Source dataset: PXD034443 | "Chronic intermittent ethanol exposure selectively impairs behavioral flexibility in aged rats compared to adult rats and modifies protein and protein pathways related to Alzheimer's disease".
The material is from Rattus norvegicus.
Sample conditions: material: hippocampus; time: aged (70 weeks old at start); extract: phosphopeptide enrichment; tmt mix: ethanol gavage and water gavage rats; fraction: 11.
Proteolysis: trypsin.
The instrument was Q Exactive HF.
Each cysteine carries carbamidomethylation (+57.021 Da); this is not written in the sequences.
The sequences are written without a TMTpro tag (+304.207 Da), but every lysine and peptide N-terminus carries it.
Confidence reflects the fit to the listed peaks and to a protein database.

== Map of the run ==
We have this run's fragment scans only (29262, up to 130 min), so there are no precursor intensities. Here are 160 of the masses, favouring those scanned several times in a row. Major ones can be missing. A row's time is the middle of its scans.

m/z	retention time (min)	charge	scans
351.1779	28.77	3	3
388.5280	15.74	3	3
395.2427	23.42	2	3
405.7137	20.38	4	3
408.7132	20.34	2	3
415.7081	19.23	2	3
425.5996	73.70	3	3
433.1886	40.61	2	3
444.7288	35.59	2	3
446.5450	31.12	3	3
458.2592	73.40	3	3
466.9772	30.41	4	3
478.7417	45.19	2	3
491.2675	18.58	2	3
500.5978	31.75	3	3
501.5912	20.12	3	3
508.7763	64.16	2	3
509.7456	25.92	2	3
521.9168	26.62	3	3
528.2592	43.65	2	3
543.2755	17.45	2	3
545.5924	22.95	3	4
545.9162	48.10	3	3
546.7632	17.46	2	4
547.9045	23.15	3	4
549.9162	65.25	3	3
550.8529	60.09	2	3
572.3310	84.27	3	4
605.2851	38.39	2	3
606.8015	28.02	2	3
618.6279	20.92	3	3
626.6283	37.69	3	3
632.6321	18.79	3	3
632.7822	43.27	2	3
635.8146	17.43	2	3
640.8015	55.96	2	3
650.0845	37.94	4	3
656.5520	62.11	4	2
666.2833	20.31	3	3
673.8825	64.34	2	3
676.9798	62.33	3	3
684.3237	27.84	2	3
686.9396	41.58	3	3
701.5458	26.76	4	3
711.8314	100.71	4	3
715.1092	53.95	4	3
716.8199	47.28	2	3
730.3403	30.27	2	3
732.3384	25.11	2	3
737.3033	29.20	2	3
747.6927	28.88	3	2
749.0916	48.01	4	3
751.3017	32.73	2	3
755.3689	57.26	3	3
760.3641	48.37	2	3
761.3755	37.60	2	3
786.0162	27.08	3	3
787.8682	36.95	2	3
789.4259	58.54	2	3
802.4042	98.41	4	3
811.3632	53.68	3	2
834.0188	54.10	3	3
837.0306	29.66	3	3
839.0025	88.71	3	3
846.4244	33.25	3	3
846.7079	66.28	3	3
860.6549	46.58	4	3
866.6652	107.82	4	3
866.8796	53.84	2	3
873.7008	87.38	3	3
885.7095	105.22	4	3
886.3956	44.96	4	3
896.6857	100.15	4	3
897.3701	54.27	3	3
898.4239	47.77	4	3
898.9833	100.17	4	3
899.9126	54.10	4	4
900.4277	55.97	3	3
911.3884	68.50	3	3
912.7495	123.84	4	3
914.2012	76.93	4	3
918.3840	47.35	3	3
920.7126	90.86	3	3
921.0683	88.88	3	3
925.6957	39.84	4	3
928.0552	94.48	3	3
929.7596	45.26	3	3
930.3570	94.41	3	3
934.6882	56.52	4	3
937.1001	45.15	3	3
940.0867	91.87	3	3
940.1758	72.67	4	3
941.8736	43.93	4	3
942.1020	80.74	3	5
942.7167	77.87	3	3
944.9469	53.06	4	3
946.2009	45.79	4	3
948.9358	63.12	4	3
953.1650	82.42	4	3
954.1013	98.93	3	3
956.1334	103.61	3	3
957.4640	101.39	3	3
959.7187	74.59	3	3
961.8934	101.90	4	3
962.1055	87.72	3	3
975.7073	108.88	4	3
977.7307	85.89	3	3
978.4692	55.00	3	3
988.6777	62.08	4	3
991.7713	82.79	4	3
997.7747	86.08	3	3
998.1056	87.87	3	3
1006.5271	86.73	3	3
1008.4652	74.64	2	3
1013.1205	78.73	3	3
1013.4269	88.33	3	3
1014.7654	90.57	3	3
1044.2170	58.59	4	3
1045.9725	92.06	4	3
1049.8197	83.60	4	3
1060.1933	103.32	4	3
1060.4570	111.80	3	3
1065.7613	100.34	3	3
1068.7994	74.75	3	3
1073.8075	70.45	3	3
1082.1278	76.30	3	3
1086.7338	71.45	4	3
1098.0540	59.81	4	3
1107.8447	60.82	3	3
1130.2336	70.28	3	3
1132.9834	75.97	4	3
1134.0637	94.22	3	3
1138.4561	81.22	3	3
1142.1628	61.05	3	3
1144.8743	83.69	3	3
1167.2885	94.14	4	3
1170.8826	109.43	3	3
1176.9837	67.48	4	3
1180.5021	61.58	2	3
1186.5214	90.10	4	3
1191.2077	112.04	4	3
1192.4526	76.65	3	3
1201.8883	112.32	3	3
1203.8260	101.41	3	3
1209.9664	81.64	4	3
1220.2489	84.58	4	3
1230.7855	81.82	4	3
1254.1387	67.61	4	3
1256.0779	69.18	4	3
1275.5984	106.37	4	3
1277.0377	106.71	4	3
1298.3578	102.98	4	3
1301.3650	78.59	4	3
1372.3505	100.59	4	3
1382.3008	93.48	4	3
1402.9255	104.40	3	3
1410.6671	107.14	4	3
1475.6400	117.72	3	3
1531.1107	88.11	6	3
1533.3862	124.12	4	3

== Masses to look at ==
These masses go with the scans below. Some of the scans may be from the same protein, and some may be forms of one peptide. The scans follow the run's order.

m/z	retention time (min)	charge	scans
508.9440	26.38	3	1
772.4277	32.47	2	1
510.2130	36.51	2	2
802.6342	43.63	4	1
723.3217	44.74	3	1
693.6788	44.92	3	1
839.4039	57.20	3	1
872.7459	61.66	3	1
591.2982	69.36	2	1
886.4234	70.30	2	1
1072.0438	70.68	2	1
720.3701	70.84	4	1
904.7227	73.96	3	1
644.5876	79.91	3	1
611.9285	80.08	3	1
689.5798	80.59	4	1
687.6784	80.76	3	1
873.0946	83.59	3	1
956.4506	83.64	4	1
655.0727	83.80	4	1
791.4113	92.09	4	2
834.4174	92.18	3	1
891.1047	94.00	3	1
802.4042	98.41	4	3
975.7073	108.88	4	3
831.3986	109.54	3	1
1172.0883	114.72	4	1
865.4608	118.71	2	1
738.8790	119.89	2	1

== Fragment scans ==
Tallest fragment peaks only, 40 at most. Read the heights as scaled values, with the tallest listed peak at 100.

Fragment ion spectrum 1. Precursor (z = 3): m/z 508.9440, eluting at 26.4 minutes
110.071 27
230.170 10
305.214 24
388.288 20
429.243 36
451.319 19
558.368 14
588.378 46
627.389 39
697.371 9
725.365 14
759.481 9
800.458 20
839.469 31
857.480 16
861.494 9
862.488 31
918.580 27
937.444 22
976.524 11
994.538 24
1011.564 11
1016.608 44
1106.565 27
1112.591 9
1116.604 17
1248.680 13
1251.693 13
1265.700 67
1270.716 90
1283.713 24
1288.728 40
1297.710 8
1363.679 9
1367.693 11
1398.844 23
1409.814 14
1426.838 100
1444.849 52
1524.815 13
Top candidate: PRS[Phospho]PDHK - 0.98
Explained peaks:
110.071 immonium H
305.214 tag ion
451.319 y1
558.368 b2
588.378 y2
627.389 b3-H3PO4
697.371 a3
725.365 b3
800.458 y4
839.469 b5-H3PO4
937.444 b5
976.524 b6-H3PO4
1524.815 parent

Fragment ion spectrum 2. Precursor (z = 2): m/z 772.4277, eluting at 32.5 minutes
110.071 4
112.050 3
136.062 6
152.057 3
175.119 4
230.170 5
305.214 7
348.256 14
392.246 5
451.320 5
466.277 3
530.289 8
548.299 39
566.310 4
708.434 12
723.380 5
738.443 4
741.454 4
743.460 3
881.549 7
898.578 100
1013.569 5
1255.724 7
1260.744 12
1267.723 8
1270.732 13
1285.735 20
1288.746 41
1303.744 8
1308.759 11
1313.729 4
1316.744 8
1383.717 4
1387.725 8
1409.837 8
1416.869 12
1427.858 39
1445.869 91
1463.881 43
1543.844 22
Top candidate: SSS[Phospho]PPPRK - 0.75 / SS[Phospho]SPPPRK - 0.15
Explained peaks, taking the likeliest candidate:
305.214 tag ion
392.246 b1
451.320 y1
548.299 b3-H3PO4
881.549 y5-NH3
898.578 y5
1543.844 parent

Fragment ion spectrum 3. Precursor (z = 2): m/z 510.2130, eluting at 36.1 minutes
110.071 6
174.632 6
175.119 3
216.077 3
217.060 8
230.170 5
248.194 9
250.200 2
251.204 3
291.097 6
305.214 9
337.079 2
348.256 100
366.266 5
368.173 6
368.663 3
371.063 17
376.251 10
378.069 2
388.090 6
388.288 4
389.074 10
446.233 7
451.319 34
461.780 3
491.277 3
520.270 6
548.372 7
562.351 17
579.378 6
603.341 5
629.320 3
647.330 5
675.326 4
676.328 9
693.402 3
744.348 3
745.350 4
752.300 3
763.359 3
Top candidate: no confident match

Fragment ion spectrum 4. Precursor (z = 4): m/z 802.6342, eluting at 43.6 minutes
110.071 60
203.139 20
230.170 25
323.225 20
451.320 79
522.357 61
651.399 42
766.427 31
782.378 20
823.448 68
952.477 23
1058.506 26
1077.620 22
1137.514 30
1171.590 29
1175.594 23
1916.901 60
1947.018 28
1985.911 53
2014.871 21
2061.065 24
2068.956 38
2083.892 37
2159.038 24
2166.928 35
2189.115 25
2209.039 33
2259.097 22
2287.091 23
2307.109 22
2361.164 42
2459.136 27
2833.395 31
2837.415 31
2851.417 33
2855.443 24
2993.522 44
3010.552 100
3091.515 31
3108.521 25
Top candidate: S[Phospho]S[Phospho]SKDSRPSQAAGDNQGDEAK - 0.25 / S[Phospho]SS[Phospho]KDSRPSQAAGDNQGDEAK - 0.15 / SS[Phospho]S[Phospho]KDSRPSQAAGDNQGDEAK - 0.15 / S[Phospho]SSKDS[Phospho]RPSQAAGDNQGDEAK - 0.05
Explained peaks, taking the likeliest candidate:
451.320 y1
522.357 y2
651.399 y3
766.427 y4
823.448 y5
1175.594 b5-H3PO4
2159.038 b15-H3PO4
2287.091 b16-H3PO4
2459.136 b18-H3PO4

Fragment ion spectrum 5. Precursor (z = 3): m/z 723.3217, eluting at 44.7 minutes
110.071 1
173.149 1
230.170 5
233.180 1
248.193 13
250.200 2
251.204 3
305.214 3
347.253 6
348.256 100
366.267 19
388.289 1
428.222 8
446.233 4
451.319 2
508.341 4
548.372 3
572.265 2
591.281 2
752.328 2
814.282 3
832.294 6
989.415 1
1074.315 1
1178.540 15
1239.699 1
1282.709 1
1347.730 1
Top candidate: unassigned

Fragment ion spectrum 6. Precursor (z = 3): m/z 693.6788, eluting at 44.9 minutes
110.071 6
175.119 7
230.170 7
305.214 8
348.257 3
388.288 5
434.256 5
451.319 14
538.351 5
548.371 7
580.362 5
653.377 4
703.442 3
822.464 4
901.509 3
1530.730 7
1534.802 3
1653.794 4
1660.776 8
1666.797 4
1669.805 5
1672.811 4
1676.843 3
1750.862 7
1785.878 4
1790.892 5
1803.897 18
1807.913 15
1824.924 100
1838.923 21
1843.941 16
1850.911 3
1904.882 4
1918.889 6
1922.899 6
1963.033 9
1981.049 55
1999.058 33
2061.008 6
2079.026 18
Top candidate: ELRS[Phospho]EEENQEK - 0.90
Explained peaks:
305.214 tag ion
434.256 b1
451.319 y1
580.362 y2
703.442 b3
822.464 y4
901.509 b5-H3PO4
1530.730 b10-H3PO4
2079.026 parent

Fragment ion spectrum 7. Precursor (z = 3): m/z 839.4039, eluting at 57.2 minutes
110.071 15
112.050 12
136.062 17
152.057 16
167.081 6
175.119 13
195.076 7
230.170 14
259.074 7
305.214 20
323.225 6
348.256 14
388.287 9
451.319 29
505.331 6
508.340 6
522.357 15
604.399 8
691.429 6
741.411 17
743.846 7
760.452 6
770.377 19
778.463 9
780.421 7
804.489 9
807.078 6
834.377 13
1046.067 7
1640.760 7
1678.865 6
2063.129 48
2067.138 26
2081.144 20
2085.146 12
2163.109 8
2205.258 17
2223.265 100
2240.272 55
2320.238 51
Top candidate: not identified

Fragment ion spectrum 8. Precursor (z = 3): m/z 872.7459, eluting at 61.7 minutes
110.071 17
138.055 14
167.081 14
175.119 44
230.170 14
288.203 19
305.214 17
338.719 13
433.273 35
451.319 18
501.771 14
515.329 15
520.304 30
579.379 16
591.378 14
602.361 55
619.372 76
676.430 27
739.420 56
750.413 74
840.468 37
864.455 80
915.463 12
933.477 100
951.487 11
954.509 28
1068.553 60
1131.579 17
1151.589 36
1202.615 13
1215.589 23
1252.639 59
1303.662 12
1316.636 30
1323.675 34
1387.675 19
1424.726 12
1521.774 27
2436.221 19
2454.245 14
Top candidate: QSVMNSPT[Phospho]ATM[Oxidation]NNTHSNILR - 0.65 / QSVMNS[Phospho]PTATM[Oxidation]NNTHSNILR - 0.30
Explained peaks, taking the likeliest candidate:
110.071 immonium H
175.119 y1
288.203 y2
305.214 tag ion
433.273 b1
515.329 y4
520.304 b2
591.378 a3
602.361 y5
619.372 b3
739.420 y6
750.413 b4
840.468 y7
864.455 b5
933.477 b6-H2O
951.487 b6
954.509 y8
1068.553 y9
1131.579 b8-H3PO4
1151.589 y10-CH4SO
1202.615 b9-H3PO4
1215.589 y10
1252.639 y11-CH4SO
1303.662 b10-H3PO4
1316.636 y11
1323.675 y12-CH4SO
1387.675 y12

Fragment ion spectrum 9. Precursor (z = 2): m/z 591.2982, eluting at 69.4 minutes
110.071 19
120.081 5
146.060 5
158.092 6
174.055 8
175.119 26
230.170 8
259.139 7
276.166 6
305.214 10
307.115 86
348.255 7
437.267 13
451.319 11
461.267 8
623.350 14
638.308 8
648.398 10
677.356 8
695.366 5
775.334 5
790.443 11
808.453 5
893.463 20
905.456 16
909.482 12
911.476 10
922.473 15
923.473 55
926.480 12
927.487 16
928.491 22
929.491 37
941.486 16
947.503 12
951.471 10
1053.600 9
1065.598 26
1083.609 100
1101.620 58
Top candidate: SS[Phospho]FSITR - 0.45 / S[Phospho]SFSITR - 0.40
Explained peaks, taking the likeliest candidate:
120.081 immonium F
158.092 y1-NH3
175.119 y1
259.139 y2-NH3
276.166 y2
305.214 tag ion
461.267 b2-H3PO4
623.350 y5
695.366 b4-H3PO4
775.334 b4-H2O
808.453 b5-H3PO4
909.482 b6-H3PO4

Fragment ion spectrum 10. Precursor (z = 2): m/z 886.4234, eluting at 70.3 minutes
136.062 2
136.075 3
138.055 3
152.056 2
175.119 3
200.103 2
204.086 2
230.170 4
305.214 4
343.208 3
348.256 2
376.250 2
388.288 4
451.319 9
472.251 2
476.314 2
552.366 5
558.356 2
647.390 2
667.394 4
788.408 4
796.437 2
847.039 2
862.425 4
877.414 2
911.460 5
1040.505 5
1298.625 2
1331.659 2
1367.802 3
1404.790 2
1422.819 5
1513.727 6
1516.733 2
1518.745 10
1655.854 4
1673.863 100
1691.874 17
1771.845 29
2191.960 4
Top candidate: ALS[Phospho]AESEVEEPAR - 0.45 / ALSAES[Phospho]EVEEPAR - 0.40
Explained peaks, taking the likeliest candidate:
175.119 y1
305.214 tag ion
343.208 y3
348.256 a1
376.250 b1
472.251 y4
558.356 b3-H3PO4
877.414 parent-H2O++
1298.625 y12-H3PO4
1331.659 b10-H3PO4
1771.845 parent

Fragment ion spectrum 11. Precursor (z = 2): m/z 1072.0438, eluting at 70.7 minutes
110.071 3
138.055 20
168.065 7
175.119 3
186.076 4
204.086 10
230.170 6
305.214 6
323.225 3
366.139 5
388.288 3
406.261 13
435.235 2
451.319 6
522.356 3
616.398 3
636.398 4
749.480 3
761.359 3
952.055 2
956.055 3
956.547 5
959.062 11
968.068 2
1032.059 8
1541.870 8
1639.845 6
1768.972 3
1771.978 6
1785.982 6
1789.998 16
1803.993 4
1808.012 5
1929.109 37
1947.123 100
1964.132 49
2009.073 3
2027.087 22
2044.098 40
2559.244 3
Top candidate: TPLS[Phospho]NSRSS[Phospho]LNAK - 0.25 / TPLS[Phospho]NSRS[Phospho]SLNAK - 0.20 / TPLS[Phospho]NS[Phospho]RSSLNAK - 0.15 / TPLSNSRS[Phospho]S[Phospho]LNAK - 0.15
Explained peaks, taking the likeliest candidate:
305.214 tag ion
406.261 b1
451.319 y1
522.356 y2
616.398 b3
636.398 y3
749.480 y4
1639.845 y12-H3PO4

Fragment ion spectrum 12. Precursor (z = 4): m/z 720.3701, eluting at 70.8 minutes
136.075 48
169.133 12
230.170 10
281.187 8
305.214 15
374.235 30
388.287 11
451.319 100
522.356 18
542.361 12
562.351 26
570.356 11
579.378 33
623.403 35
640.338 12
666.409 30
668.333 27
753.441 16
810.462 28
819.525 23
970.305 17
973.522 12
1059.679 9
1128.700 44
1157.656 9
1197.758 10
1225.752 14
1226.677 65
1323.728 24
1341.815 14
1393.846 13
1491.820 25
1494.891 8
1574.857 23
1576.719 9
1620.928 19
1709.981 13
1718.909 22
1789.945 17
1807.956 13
Top candidate: S[Phospho]PVGKS[Phospho]PPATGSAYGSSQK - 0.98
Explained peaks:
136.075 immonium Y
305.214 tag ion
451.319 y1
562.351 y2-NH3
570.356 b3-H3PO4
579.378 y2
640.338 a3
666.409 y3
668.333 b3
753.441 y4
810.462 y5
973.522 y6
1059.679 b5-H3PO4
1157.656 b5
1226.677 b6-H3PO4
1323.728 b7-H3PO4
1491.820 b9-H3PO4
1807.956 b13-H3PO4

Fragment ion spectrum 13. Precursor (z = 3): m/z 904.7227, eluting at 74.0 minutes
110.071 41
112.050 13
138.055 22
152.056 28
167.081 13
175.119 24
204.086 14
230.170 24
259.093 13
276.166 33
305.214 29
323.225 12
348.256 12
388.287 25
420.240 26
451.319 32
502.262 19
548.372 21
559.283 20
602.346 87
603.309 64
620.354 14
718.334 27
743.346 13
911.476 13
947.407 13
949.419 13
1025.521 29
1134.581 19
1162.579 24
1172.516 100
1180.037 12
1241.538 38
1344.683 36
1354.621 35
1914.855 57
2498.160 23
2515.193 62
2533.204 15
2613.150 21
Top candidate: DLS[Phospho]PPDNHLS[Phospho]PQNDDTPETR - 0.99
Explained peaks:
110.071 immonium H
175.119 y1
276.166 y2
305.214 tag ion
420.240 b1
502.262 y4
602.346 b3-H3PO4
603.309 y5
718.334 y6
911.476 b6-H3PO4
947.407 y8
1025.521 b7-H3PO4
1162.579 b8-H3PO4
1172.516 y10
1241.538 y11-H3PO4
1354.621 y12-H3PO4
1914.855 y17-H3PO4

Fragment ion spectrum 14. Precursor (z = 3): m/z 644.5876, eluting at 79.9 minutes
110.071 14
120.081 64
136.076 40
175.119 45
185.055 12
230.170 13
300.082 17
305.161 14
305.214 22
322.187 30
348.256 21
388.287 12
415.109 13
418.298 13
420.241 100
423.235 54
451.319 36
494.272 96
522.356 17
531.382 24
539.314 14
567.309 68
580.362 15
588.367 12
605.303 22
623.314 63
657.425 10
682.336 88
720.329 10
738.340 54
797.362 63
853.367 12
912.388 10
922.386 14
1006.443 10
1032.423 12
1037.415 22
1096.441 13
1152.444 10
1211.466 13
Top candidate: DFDDDS[Phospho]DDEATFR - 0.99
Explained peaks:
120.081 immonium F
175.119 y1
305.161 y2-NH3
305.214 tag ion
322.187 y2
420.241 b1
423.235 y3
494.272 y4
539.314 a2
567.309 b2
605.303 y5-H2O
623.314 y5
682.336 b3
720.329 y6-H2O
738.340 y6
797.362 b4
853.367 y7
912.388 b5
922.386 y8-H3PO4
1037.415 y9-H3PO4
1096.441 b7-H3PO4
1152.444 y10-H3PO4
1211.466 b8-H3PO4

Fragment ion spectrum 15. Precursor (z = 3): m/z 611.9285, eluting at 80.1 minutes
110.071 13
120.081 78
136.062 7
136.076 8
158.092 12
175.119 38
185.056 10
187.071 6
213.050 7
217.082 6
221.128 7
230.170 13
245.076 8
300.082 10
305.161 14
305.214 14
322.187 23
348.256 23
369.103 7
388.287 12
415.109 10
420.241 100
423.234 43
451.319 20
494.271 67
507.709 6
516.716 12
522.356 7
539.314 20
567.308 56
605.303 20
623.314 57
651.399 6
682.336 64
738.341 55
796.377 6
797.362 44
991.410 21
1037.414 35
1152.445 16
Relative to scan 14, this peptide measures about 97.98 Da lighter. The peaks in common include that scan's b3, b4, y1, y2, y3, y4, y5 and y6.
Top candidate: DFDDDS[Dehydrated]DDEATFR - 0.75 / DFDDDSD[Dehydrated]DEATFR - 0.10 / DFDDD[Dehydrated]SDDEATFR - 0.05
Explained peaks, taking the likeliest candidate:
120.081 immonium F
158.092 y1-NH3
175.119 y1
185.056 int. DS[Dehydrated]
217.082 int. DE-CO
245.076 int. DE
300.082 int. DDS[Dehydrated]
305.161 y2-NH3
305.214 tag ion
322.187 y2
415.109 int. DDDS[Dehydrated]
420.241 b1
423.234 y3
494.271 y4
539.314 a2
567.308 b2
605.303 y5-H2O
623.314 y5
682.336 b3
738.341 y6
797.362 b4
1037.414 y9
1152.445 y10

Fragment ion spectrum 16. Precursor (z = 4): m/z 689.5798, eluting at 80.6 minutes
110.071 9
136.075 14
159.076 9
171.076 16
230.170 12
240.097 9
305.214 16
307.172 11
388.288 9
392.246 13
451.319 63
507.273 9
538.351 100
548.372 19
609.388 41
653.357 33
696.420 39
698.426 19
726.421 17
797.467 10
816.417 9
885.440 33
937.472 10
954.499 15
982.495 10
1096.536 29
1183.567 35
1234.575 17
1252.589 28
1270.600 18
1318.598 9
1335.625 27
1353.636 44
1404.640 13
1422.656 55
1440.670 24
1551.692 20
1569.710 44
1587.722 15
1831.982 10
Top candidate: SFNYS[Phospho]PNSSTSEVSSTSASK - 0.98
Explained peaks:
136.075 immonium Y
159.076 int. SA
305.214 tag ion
392.246 b1
451.319 y1
538.351 y2
609.388 y3
653.357 b3
696.420 y4
797.467 y5
816.417 b4
885.440 b5-H3PO4
954.499 y7-NH3
982.495 b6-H3PO4
1096.536 b7-H3PO4
1183.567 b8-H3PO4
1270.600 b9-H3PO4
1587.722 b12-H3PO4

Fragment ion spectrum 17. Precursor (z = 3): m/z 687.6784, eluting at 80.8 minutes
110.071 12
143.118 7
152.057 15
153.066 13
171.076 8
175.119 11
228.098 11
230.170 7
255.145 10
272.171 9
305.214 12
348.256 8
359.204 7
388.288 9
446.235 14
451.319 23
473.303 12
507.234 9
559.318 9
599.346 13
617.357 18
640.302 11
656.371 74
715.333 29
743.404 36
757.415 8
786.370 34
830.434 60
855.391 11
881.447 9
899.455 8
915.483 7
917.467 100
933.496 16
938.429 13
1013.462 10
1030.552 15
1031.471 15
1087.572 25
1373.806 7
Top candidate: S[Phospho]VSGASTGLSSSPLSSPR - 0.80 / SVS[Phospho]GASTGLSSSPLSSPR - 0.20
Explained peaks, taking the likeliest candidate:
175.119 y1
255.145 y2-NH3
272.171 y2
305.214 tag ion
359.204 y3
446.235 y4
473.303 b2-H3PO4
559.318 y5
617.357 b4-H3PO4
640.302 b3-H2O
656.371 y6
715.333 b4
743.404 y7
786.370 b5
830.434 y8
855.391 b6-H2O
899.455 y9-H2O
917.467 y9
933.496 b8-H3PO4
1013.462 b8-H2O
1030.552 y10
1031.471 b8
1087.572 y11

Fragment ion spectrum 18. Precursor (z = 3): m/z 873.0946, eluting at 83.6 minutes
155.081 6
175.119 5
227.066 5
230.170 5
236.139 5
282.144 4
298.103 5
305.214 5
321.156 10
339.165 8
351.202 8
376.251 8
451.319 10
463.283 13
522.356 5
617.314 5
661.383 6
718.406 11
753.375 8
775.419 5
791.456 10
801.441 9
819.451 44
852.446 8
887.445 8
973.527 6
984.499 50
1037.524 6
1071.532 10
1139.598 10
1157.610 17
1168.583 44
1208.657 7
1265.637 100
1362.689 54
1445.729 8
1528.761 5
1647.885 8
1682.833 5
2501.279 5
Top candidate: ASPTGTPGTT[Phospho]PPPSPGGGVGGAAWR - 0.80 / ASPTGTPGT[Phospho]TPPPSPGGGVGGAAWR - 0.15
Explained peaks, taking the likeliest candidate:
155.081 int. PG
175.119 y1
282.144 int. PPS
305.214 tag ion
339.165 int. PSPG
376.251 b1
463.283 b2
617.314 y6
661.383 b4
718.406 b5
791.456 a6
801.441 b6-H2O
819.451 b6
887.445 y10
973.527 b8
984.499 y11
1071.532 y12
1157.610 b10-H3PO4
1168.583 y13
1265.637 y14
1362.689 y15
1445.729 y16-H3PO4

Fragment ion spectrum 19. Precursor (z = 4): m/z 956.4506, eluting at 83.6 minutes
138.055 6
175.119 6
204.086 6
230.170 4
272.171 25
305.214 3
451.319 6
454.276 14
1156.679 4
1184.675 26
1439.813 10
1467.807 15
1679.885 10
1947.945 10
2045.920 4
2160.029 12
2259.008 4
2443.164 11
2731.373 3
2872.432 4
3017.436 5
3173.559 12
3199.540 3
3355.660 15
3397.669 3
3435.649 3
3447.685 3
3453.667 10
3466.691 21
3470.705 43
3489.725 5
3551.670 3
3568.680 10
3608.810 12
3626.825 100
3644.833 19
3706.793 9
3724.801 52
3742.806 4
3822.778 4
Top candidate: GSESSKPWPDATTYGTGSASRAS[Phospho]VSDLS[Phospho]PR - 0.15 / GSESSKPWPDATTYGTGSAS[Phospho]RASVSDLS[Phospho]PR - 0.10 / GSESSKPWPDATTYGTGS[Phospho]ASRASVSDLS[Phospho]PR - 0.10 / GSESSKPWPDATTYGTGSASRASVS[Phospho]DLS[Phospho]PR - 0.10
Explained peaks, taking the likeliest candidate:
175.119 y1
272.171 y2
305.214 tag ion
454.276 y4-H3PO4
1156.679 a6
1184.675 b6
1439.813 a8
1467.807 b8
1679.885 b10
2045.920 y20-H3PO4
2872.432 b23-H3PO4
3173.559 b26-H3PO4
3453.667 b28-H3PO4
3822.778 parent

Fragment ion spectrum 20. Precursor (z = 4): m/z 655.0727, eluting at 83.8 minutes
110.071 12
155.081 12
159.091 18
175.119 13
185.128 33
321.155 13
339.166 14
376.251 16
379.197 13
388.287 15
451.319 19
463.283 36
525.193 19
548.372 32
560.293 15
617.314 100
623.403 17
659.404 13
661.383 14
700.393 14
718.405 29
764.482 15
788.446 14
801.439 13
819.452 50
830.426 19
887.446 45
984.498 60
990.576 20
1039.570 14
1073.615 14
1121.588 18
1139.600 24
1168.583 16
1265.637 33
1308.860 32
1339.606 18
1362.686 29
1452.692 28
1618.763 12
Top candidate: ASPTGTPGTT[Phospho]PPPSPGGGVGGAAWR - 0.75 / ASPTGTPGT[Phospho]TPPPSPGGGVGGAAWR - 0.20
Explained peaks, taking the likeliest candidate:
155.081 int. PG
159.091 immonium W
175.119 y1
339.166 int. PSPG
376.251 b1
379.197 int. PPPS
463.283 b2
560.293 y5
617.314 y6
661.383 b4
700.393 b5-H2O
718.405 b5
801.439 b6-H2O
819.452 b6
830.426 y9
887.446 y10
984.498 y11
1168.583 y13
1265.637 y14
1362.686 y15

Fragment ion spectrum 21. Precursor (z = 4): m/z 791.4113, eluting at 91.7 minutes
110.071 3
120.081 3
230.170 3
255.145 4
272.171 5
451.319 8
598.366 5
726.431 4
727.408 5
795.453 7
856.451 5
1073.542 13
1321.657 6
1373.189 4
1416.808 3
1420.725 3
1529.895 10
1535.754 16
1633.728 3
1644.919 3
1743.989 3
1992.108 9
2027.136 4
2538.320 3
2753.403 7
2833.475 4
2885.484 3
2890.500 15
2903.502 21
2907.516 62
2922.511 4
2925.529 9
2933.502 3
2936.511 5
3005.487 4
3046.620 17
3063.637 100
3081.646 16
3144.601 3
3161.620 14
Top candidate: RQHS[Phospho]YDTFVDLQKEEAALAPR - 0.99
Explained peaks:
110.071 immonium H
120.081 immonium F
255.145 y2-NH3
272.171 y2
598.366 y6
726.431 b3
727.408 y7
795.453 b4-H3PO4
856.451 y8
1073.542 b6-H3PO4
1321.657 b8-H3PO4
1416.808 y10
1420.725 b9-H3PO4
1529.895 y11
1535.754 b10-H3PO4
1633.728 b10
1644.919 y12
1743.989 y13
1992.108 y15
2538.320 b16-H3PO4

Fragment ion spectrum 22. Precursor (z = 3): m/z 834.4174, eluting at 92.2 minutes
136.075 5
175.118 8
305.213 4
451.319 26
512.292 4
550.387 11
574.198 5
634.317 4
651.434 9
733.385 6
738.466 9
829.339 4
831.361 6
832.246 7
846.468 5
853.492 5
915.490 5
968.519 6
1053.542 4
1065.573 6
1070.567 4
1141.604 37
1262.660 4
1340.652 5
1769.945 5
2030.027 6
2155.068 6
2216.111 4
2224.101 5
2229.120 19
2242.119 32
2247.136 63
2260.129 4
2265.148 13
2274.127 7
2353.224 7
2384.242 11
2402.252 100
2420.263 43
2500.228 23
Top candidate: S[Phospho]MEVLSITDAGSGGSPVPTRR - 0.90
Explained peaks:
175.118 y1
305.213 tag ion
512.292 y4-NH3
634.317 b3-H3PO4
733.385 b4-H3PO4
831.361 b4
846.468 b5-H3PO4
1053.542 y11-NH3
1070.567 y11
1141.604 y12
1262.660 b9-H3PO4
1340.652 y14-NH3
1769.945 y18
2030.027 y20

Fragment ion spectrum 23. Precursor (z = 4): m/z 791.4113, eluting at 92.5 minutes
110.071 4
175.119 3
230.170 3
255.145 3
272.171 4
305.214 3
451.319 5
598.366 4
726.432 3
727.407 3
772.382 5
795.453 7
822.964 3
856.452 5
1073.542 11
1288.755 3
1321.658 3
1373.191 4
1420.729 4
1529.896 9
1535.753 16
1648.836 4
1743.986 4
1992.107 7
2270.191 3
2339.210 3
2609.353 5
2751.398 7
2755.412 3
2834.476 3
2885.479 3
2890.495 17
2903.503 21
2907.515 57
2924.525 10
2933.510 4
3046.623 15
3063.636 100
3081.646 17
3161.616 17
The same precursor as scan 21. Shared peaks include scan 21's b3, y2, y6, y7, y8, y11, y13 and y15.
Top candidate: RQHS[Phospho]YDTFVDLQKEEAALAPR - 0.99
Explained peaks:
110.071 immonium H
175.119 y1
255.145 y2-NH3
272.171 y2
305.214 tag ion
598.366 y6
726.432 b3
727.407 y7
795.453 b4-H3PO4
822.964 y12++
856.452 y8
1073.542 b6-H3PO4
1288.755 y9
1321.658 b8-H3PO4
1420.729 b9-H3PO4
1529.896 y11
1535.753 b10-H3PO4
1648.836 b11-H3PO4
1743.986 y13
1992.107 y15
2270.191 y17
2339.210 y18-H3PO4
2609.353 b17-H3PO4

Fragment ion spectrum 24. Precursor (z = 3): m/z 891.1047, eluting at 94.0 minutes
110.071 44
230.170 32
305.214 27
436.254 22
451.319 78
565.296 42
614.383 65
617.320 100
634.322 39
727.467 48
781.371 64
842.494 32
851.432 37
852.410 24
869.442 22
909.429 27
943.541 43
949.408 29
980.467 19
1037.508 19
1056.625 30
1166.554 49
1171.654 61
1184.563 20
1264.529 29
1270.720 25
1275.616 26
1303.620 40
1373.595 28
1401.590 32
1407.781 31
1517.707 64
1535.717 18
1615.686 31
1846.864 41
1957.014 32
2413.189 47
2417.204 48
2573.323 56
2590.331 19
Top candidate: ENS[Phospho]PHWEHVDLTDIYK - 0.99
Explained peaks:
110.071 immonium H
305.214 tag ion
451.319 y1
614.383 y2
617.320 b3-H3PO4
727.467 y3
842.494 y4
851.432 b5-H3PO4
943.541 y5
949.408 b5
1037.508 b6-H3PO4
1056.625 y6
1166.554 b7-H3PO4
1171.654 y7
1264.529 b7
1270.720 y8
1303.620 b8-H3PO4
1373.595 a8
1401.590 b8
1407.781 y9
1517.707 b10-H3PO4
1615.686 b10
1846.864 b13-H3PO4
1957.014 y13

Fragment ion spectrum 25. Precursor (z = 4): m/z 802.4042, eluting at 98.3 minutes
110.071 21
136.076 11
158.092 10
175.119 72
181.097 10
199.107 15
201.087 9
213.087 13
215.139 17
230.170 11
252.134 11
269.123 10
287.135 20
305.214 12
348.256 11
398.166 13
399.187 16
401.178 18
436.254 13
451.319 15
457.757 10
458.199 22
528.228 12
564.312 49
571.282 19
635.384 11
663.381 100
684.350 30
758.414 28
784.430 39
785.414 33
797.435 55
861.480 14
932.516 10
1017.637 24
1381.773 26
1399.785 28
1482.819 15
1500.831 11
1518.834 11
Top candidate: MQVPTAEEMSSLTPESS[Phospho]PELAKR - 0.65 / MQVPTAEEMSSLTPES[Phospho]SPELAKR - 0.20
Explained peaks, taking the likeliest candidate:
158.092 y1-NH3
175.119 y1
305.214 tag ion
399.187 int. PTAE
436.254 b1
528.228 int. PTAEE
564.312 b2
635.384 a3
663.381 b3
861.480 b5
932.516 b6
1017.637 y6
1399.785 y10-H3PO4
1500.831 y11-H3PO4

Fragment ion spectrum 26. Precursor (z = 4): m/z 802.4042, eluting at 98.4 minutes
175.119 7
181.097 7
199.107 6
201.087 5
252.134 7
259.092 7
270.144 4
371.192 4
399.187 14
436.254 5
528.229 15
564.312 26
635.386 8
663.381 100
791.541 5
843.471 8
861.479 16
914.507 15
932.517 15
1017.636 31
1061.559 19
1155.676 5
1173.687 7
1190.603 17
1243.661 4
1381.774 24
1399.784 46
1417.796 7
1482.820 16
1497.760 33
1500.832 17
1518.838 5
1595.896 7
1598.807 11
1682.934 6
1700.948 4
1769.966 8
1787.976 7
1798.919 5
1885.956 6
Top candidate: MQVPTAEEMSSLTPESS[Phospho]PELAKR - 0.80 / MQVPTAEEMSSLTPES[Phospho]SPELAKR - 0.20
Explained peaks, taking the likeliest candidate:
175.119 y1
181.097 int. PT-H2O
199.107 int. PT
201.087 int. AE
252.134 int. PTA-H2O
259.092 int. EE
270.144 int. PTA
399.187 int. PTAE
436.254 b1
528.229 int. PTAEE
564.312 b2
635.386 a3
663.381 b3
791.541 y4
843.471 b5-H2O
861.479 b5
914.507 b6-H2O
932.517 b6
1017.636 y6
1061.559 b7
1173.687 y8-H3PO4
1190.603 b8
1399.784 y10-H3PO4
1497.760 y10
1500.832 y11-H3PO4
1598.807 y11
1700.948 y13-H3PO4
1787.976 y14-H3PO4
1798.919 y13
1885.956 y14

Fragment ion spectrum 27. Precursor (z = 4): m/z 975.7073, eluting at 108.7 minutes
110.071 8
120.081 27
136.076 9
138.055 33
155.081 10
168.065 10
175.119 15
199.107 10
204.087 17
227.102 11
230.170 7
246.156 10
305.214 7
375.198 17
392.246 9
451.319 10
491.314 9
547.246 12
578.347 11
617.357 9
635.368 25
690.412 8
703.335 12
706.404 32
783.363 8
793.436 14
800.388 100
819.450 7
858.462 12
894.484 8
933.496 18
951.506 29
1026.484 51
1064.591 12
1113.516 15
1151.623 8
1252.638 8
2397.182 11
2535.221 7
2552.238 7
Top candidate: SVSGASTGLSSS[Phospho]PLSSPRS[Phospho]PVFSFSPEPGVGDEAR - 0.30 / SVSGASTGLSSS[Phospho]PLSS[Phospho]PRSPVFSFSPEPGVGDEAR - 0.25 / SVSGASTGLSSS[Phospho]PLSSPRSPVFS[Phospho]FSPEPGVGDEAR - 0.10 / SVSGASTGLSSS[Phospho]PLS[Phospho]SPRSPVFSFSPEPGVGDEAR - 0.05
Explained peaks, taking the likeliest candidate:
120.081 immonium F
155.081 int. PG
175.119 y1
199.107 int. PE-CO
227.102 int. PE
246.156 y2
305.214 tag ion
375.198 y3
392.246 b1
491.314 b2
547.246 y5
578.347 b3
617.357 b4-H2O
635.368 b4
703.335 y7
706.404 b5
783.363 y8-NH3
793.436 b6
800.388 y8
894.484 b7
933.496 b8-H2O
951.506 b8
1026.484 y10
1064.591 b9
1113.516 y11
1151.623 b10
2397.182 y23-H3PO4

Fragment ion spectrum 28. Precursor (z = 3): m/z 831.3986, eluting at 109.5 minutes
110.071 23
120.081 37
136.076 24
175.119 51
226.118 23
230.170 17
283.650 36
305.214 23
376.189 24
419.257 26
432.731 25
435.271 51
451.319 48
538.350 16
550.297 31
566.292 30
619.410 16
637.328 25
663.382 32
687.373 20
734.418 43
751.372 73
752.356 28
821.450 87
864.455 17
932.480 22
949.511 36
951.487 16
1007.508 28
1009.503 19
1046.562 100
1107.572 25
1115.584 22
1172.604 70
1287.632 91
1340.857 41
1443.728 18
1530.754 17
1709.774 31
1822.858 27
Top candidate: NM[Oxidation]ANLSGVN[Deamidated]GS[Phospho]PQSALDFIR - 0.90
Explained peaks:
120.081 immonium F
175.119 y1
226.118 int. PQ
305.214 tag ion
376.189 int. LDF
419.257 b1
435.271 y3
550.297 y4
566.292 b2
637.328 b3
663.382 y5
687.373 b4-CH4SO
734.418 y6
751.372 b4
821.450 y7
864.455 b5
932.480 y8-NH3
949.511 y8
951.487 b6
1046.562 y9
1107.572 b8
1115.584 y10-H3PO4
1172.604 y11-H3PO4
1287.632 y12-H3PO4
1443.728 y14-H3PO4
1530.754 y15-H3PO4

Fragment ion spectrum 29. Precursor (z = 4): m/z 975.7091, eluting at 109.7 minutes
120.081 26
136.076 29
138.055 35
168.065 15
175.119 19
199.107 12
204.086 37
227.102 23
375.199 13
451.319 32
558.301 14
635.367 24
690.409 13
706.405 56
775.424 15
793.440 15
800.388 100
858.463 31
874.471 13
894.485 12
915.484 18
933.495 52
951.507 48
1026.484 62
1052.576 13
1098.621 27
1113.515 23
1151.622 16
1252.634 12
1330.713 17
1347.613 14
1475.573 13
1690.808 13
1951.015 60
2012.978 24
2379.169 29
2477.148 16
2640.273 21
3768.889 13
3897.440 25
Top candidate: SVSGASTGLSSSPLSS[Phospho]PRS[Phospho]PVFSFSPEPGVGDEAR - 0.45 / SVSGASTGLSSS[Phospho]PLSSPRS[Phospho]PVFSFSPEPGVGDEAR - 0.20 / SVSGASTGLSSSPLS[Phospho]SPRS[Phospho]PVFSFSPEPGVGDEAR - 0.05 / SVSGASTGLSSS[Phospho]PLSS[Phospho]PRSPVFSFSPEPGVGDEAR - 0.05
Explained peaks, taking the likeliest candidate:
120.081 immonium F
175.119 y1
199.107 int. PE-CO
227.102 int. PE
375.199 y3
635.367 b4
706.405 b5
775.424 b6-H2O
793.440 b6
800.388 y8
894.485 b7
933.495 b8-H2O
951.507 b8
1026.484 y10
1113.515 y11
1151.622 b10
1347.613 y13
1690.808 y16
2012.978 y19-H3PO4
2477.148 y23-H3PO4

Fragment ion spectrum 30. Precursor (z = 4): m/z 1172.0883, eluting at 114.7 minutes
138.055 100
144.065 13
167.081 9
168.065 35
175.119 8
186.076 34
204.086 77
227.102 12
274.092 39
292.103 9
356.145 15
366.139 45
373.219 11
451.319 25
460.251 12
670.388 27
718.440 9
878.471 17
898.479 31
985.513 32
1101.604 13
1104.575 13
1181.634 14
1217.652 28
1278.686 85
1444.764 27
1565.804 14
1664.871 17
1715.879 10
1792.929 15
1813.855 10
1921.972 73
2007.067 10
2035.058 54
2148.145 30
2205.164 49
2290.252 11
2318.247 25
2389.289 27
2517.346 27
Top candidate: QLTACPELPHNVQEILGLAQPEEPSSPS[Phospho]PPVSPMPLSPTR - 0.90 / QLTACPELPHNVQEILGLAQPEEPSS[Phospho]PSPPVSPMPLSPTR - 0.10
Explained peaks, taking the likeliest candidate:
175.119 y1
227.102 int. PE
356.145 int. PEE
373.219 y3
460.251 y4
670.388 y6
718.440 b4
878.471 b5
898.479 y8
985.513 y9
1104.575 b7
1181.634 y11
1217.652 b8
1278.686 y12
1444.764 y14-H3PO4
1565.804 b11
1664.871 b12
1715.879 y17-H3PO4
1792.929 b13
1813.855 y17
1921.972 b14
2007.067 a15
2035.058 b15
2148.145 b16
2205.164 b17
2290.252 a18
2318.247 b18
2389.289 b19
2517.346 b20

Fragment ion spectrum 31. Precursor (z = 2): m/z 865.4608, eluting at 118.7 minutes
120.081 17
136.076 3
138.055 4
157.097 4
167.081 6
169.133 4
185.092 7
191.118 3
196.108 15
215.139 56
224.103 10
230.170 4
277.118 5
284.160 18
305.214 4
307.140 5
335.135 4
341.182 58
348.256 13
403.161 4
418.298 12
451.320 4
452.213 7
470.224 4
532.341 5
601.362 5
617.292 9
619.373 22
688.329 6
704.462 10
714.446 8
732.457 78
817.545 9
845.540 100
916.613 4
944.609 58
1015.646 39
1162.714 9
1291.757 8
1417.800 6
Top candidate: LGGSLIVAFEGS[Phospho]PV - 0.99
Explained peaks:
120.081 immonium F
215.139 y2
277.118 int. FE
284.160 y3-H3PO4
305.214 tag ion
341.182 y4-H3PO4
418.298 b1
470.224 y5-H3PO4
532.341 b3
601.362 b4-H2O
617.292 y6-H3PO4
619.373 b4
688.329 y7-H3PO4
704.462 a5
714.446 b5-H2O
732.457 b5
817.545 a6
845.540 b6
916.613 a7
944.609 b7
1015.646 b8
1162.714 b9
1291.757 b10
1417.800 b12-H3PO4

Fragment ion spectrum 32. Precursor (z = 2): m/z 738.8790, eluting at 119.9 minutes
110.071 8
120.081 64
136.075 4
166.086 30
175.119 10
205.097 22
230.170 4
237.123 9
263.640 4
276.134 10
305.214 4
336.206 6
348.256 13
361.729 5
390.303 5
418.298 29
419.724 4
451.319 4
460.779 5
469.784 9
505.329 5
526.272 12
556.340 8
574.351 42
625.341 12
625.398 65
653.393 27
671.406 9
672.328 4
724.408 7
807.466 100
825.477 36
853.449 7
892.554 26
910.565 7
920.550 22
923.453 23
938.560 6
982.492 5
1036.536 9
Top candidate: LSS[Phospho]PPGLFGAF - 0.98
Explained peaks:
120.081 immonium F
166.086 y1
237.123 y2
276.134 y3-H2O
305.214 tag ion
390.303 a1
418.298 b1
505.329 b2
574.351 b3-H3PO4
671.406 b4-H3PO4
672.328 b3
825.477 b6-H3PO4
923.453 b6
938.560 b7-H3PO4
1036.536 b7

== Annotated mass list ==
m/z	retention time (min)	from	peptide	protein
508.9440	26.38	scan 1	PRS[Phospho]PDHK	Grin2b
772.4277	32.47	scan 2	SSS[Phospho]PPPRK (site uncertain)	Thrap3
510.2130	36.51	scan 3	unknown	-
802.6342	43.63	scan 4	S[Phospho]S[Phospho]SKDSRPSQAAGDNQGDEAK (only a guess)	Thrap3, if the peptide is right
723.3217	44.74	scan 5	unknown	-
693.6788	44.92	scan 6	ELRS[Phospho]EEENQEK	Brsk1
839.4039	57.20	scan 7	unknown	-
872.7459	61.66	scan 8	QSVMNSPT[Phospho]ATM[Oxidation]NNTHSNILR (site uncertain)	Grin2b
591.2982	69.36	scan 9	SS[Phospho]FSITR (site uncertain)	Thrap3
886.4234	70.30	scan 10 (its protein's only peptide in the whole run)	ALS[Phospho]AESEVEEPAR (site uncertain)	Znf513 (rests on one peptide)
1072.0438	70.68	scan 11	TPLS[Phospho]NSRSS[Phospho]LNAK (only a guess)	Kcnd2, if the peptide is right
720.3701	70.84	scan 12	S[Phospho]PVGKS[Phospho]PPATGSAYGSSQK	Thrap3
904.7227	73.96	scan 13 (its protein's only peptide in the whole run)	DLS[Phospho]PPDNHLS[Phospho]PQNDDTPETR	Trim37 (rests on one peptide)
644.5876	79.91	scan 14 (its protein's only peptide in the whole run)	DFDDDS[Phospho]DDEATFR	Pabpc1l2b (rests on one peptide)
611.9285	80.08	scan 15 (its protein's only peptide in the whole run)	DFDDDS[Dehydrated]DDEATFR (site uncertain)	Pabpc1l2b (rests on one peptide)
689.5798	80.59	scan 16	SFNYS[Phospho]PNSSTSEVSSTSASK	Rprd2
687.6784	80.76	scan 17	S[Phospho]VSGASTGLSSSPLSSPR (site uncertain)	Brsk1
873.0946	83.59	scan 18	ASPTGTPGTT[Phospho]PPPSPGGGVGGAAWR (site uncertain)	Brsk1
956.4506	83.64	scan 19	GSESSKPWPDATTYGTGSASRAS[Phospho]VSDLS[Phospho]PR (only a guess)	Thrap3, if the peptide is right
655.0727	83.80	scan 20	ASPTGTPGTT[Phospho]PPPSPGGGVGGAAWR (site uncertain)	Brsk1
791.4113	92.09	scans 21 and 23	RQHS[Phospho]YDTFVDLQKEEAALAPR	Grin2b
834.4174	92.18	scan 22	S[Phospho]MEVLSITDAGSGGSPVPTRR	Brsk1
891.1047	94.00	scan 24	ENS[Phospho]PHWEHVDLTDIYK	Grin2b
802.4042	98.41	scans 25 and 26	MQVPTAEEMSSLTPESS[Phospho]PELAKR (site uncertain)	Brsk1
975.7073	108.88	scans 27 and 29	SVSGASTGLSSSPLSS[Phospho]PRS[Phospho]PVFSFSPEPGVGDEAR (only a guess)	Brsk1, if the peptide is right
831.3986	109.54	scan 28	NM[Oxidation]ANLSGVN[Deamidated]GS[Phospho]PQSALDFIR	Grin2b
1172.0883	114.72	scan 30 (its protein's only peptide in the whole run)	QLTACPELPHNVQEILGLAQPEEPSSPS[Phospho]PPVSPMPLSPTR (site uncertain)	Tbc1d17 (rests on one peptide)
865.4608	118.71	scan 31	LGGSLIVAFEGS[Phospho]PV	Dstn
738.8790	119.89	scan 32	LSS[Phospho]PPGLFGAF	Rprd2

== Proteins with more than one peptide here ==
- Scans 1, 8, 21, 23, 24 and 28: 5 peptides of Glutamate receptor ionotropic, NMDA 2B (Grin2b, Q00960). These scans cover residues 881-900, 907-926, 1114-1120, 1141-1156 and 1300-1320 of its 1482 residues.
- Scans 2, 9 and 12: 3 peptides of Thyroid hormone receptor-associated protein 3 (Thrap3, Q5M7V8). These scans cover residues 315-333, 530-537 and 556-562 of its 951 residues. Scans 4 and 19 may belong here too.
- Scans 6, 17, 18, 20, 22, 25 and 26: 5 peptides of Serine/threonine-protein kinase BRSK1 (Brsk1, B2DD29). These scans cover residues 338-348, 399-419, 432-449, 526-550 and 571-593 of its 778 residues. Scans 27 and 29 may belong here too.
- Scans 16 and 32: 2 peptides of Regulation of nuclear pre-mRNA domain containing 2 (Rprd2, A0A0G2JTD1). These scans cover residues 590-609 and 907-917 of its 1481 residues.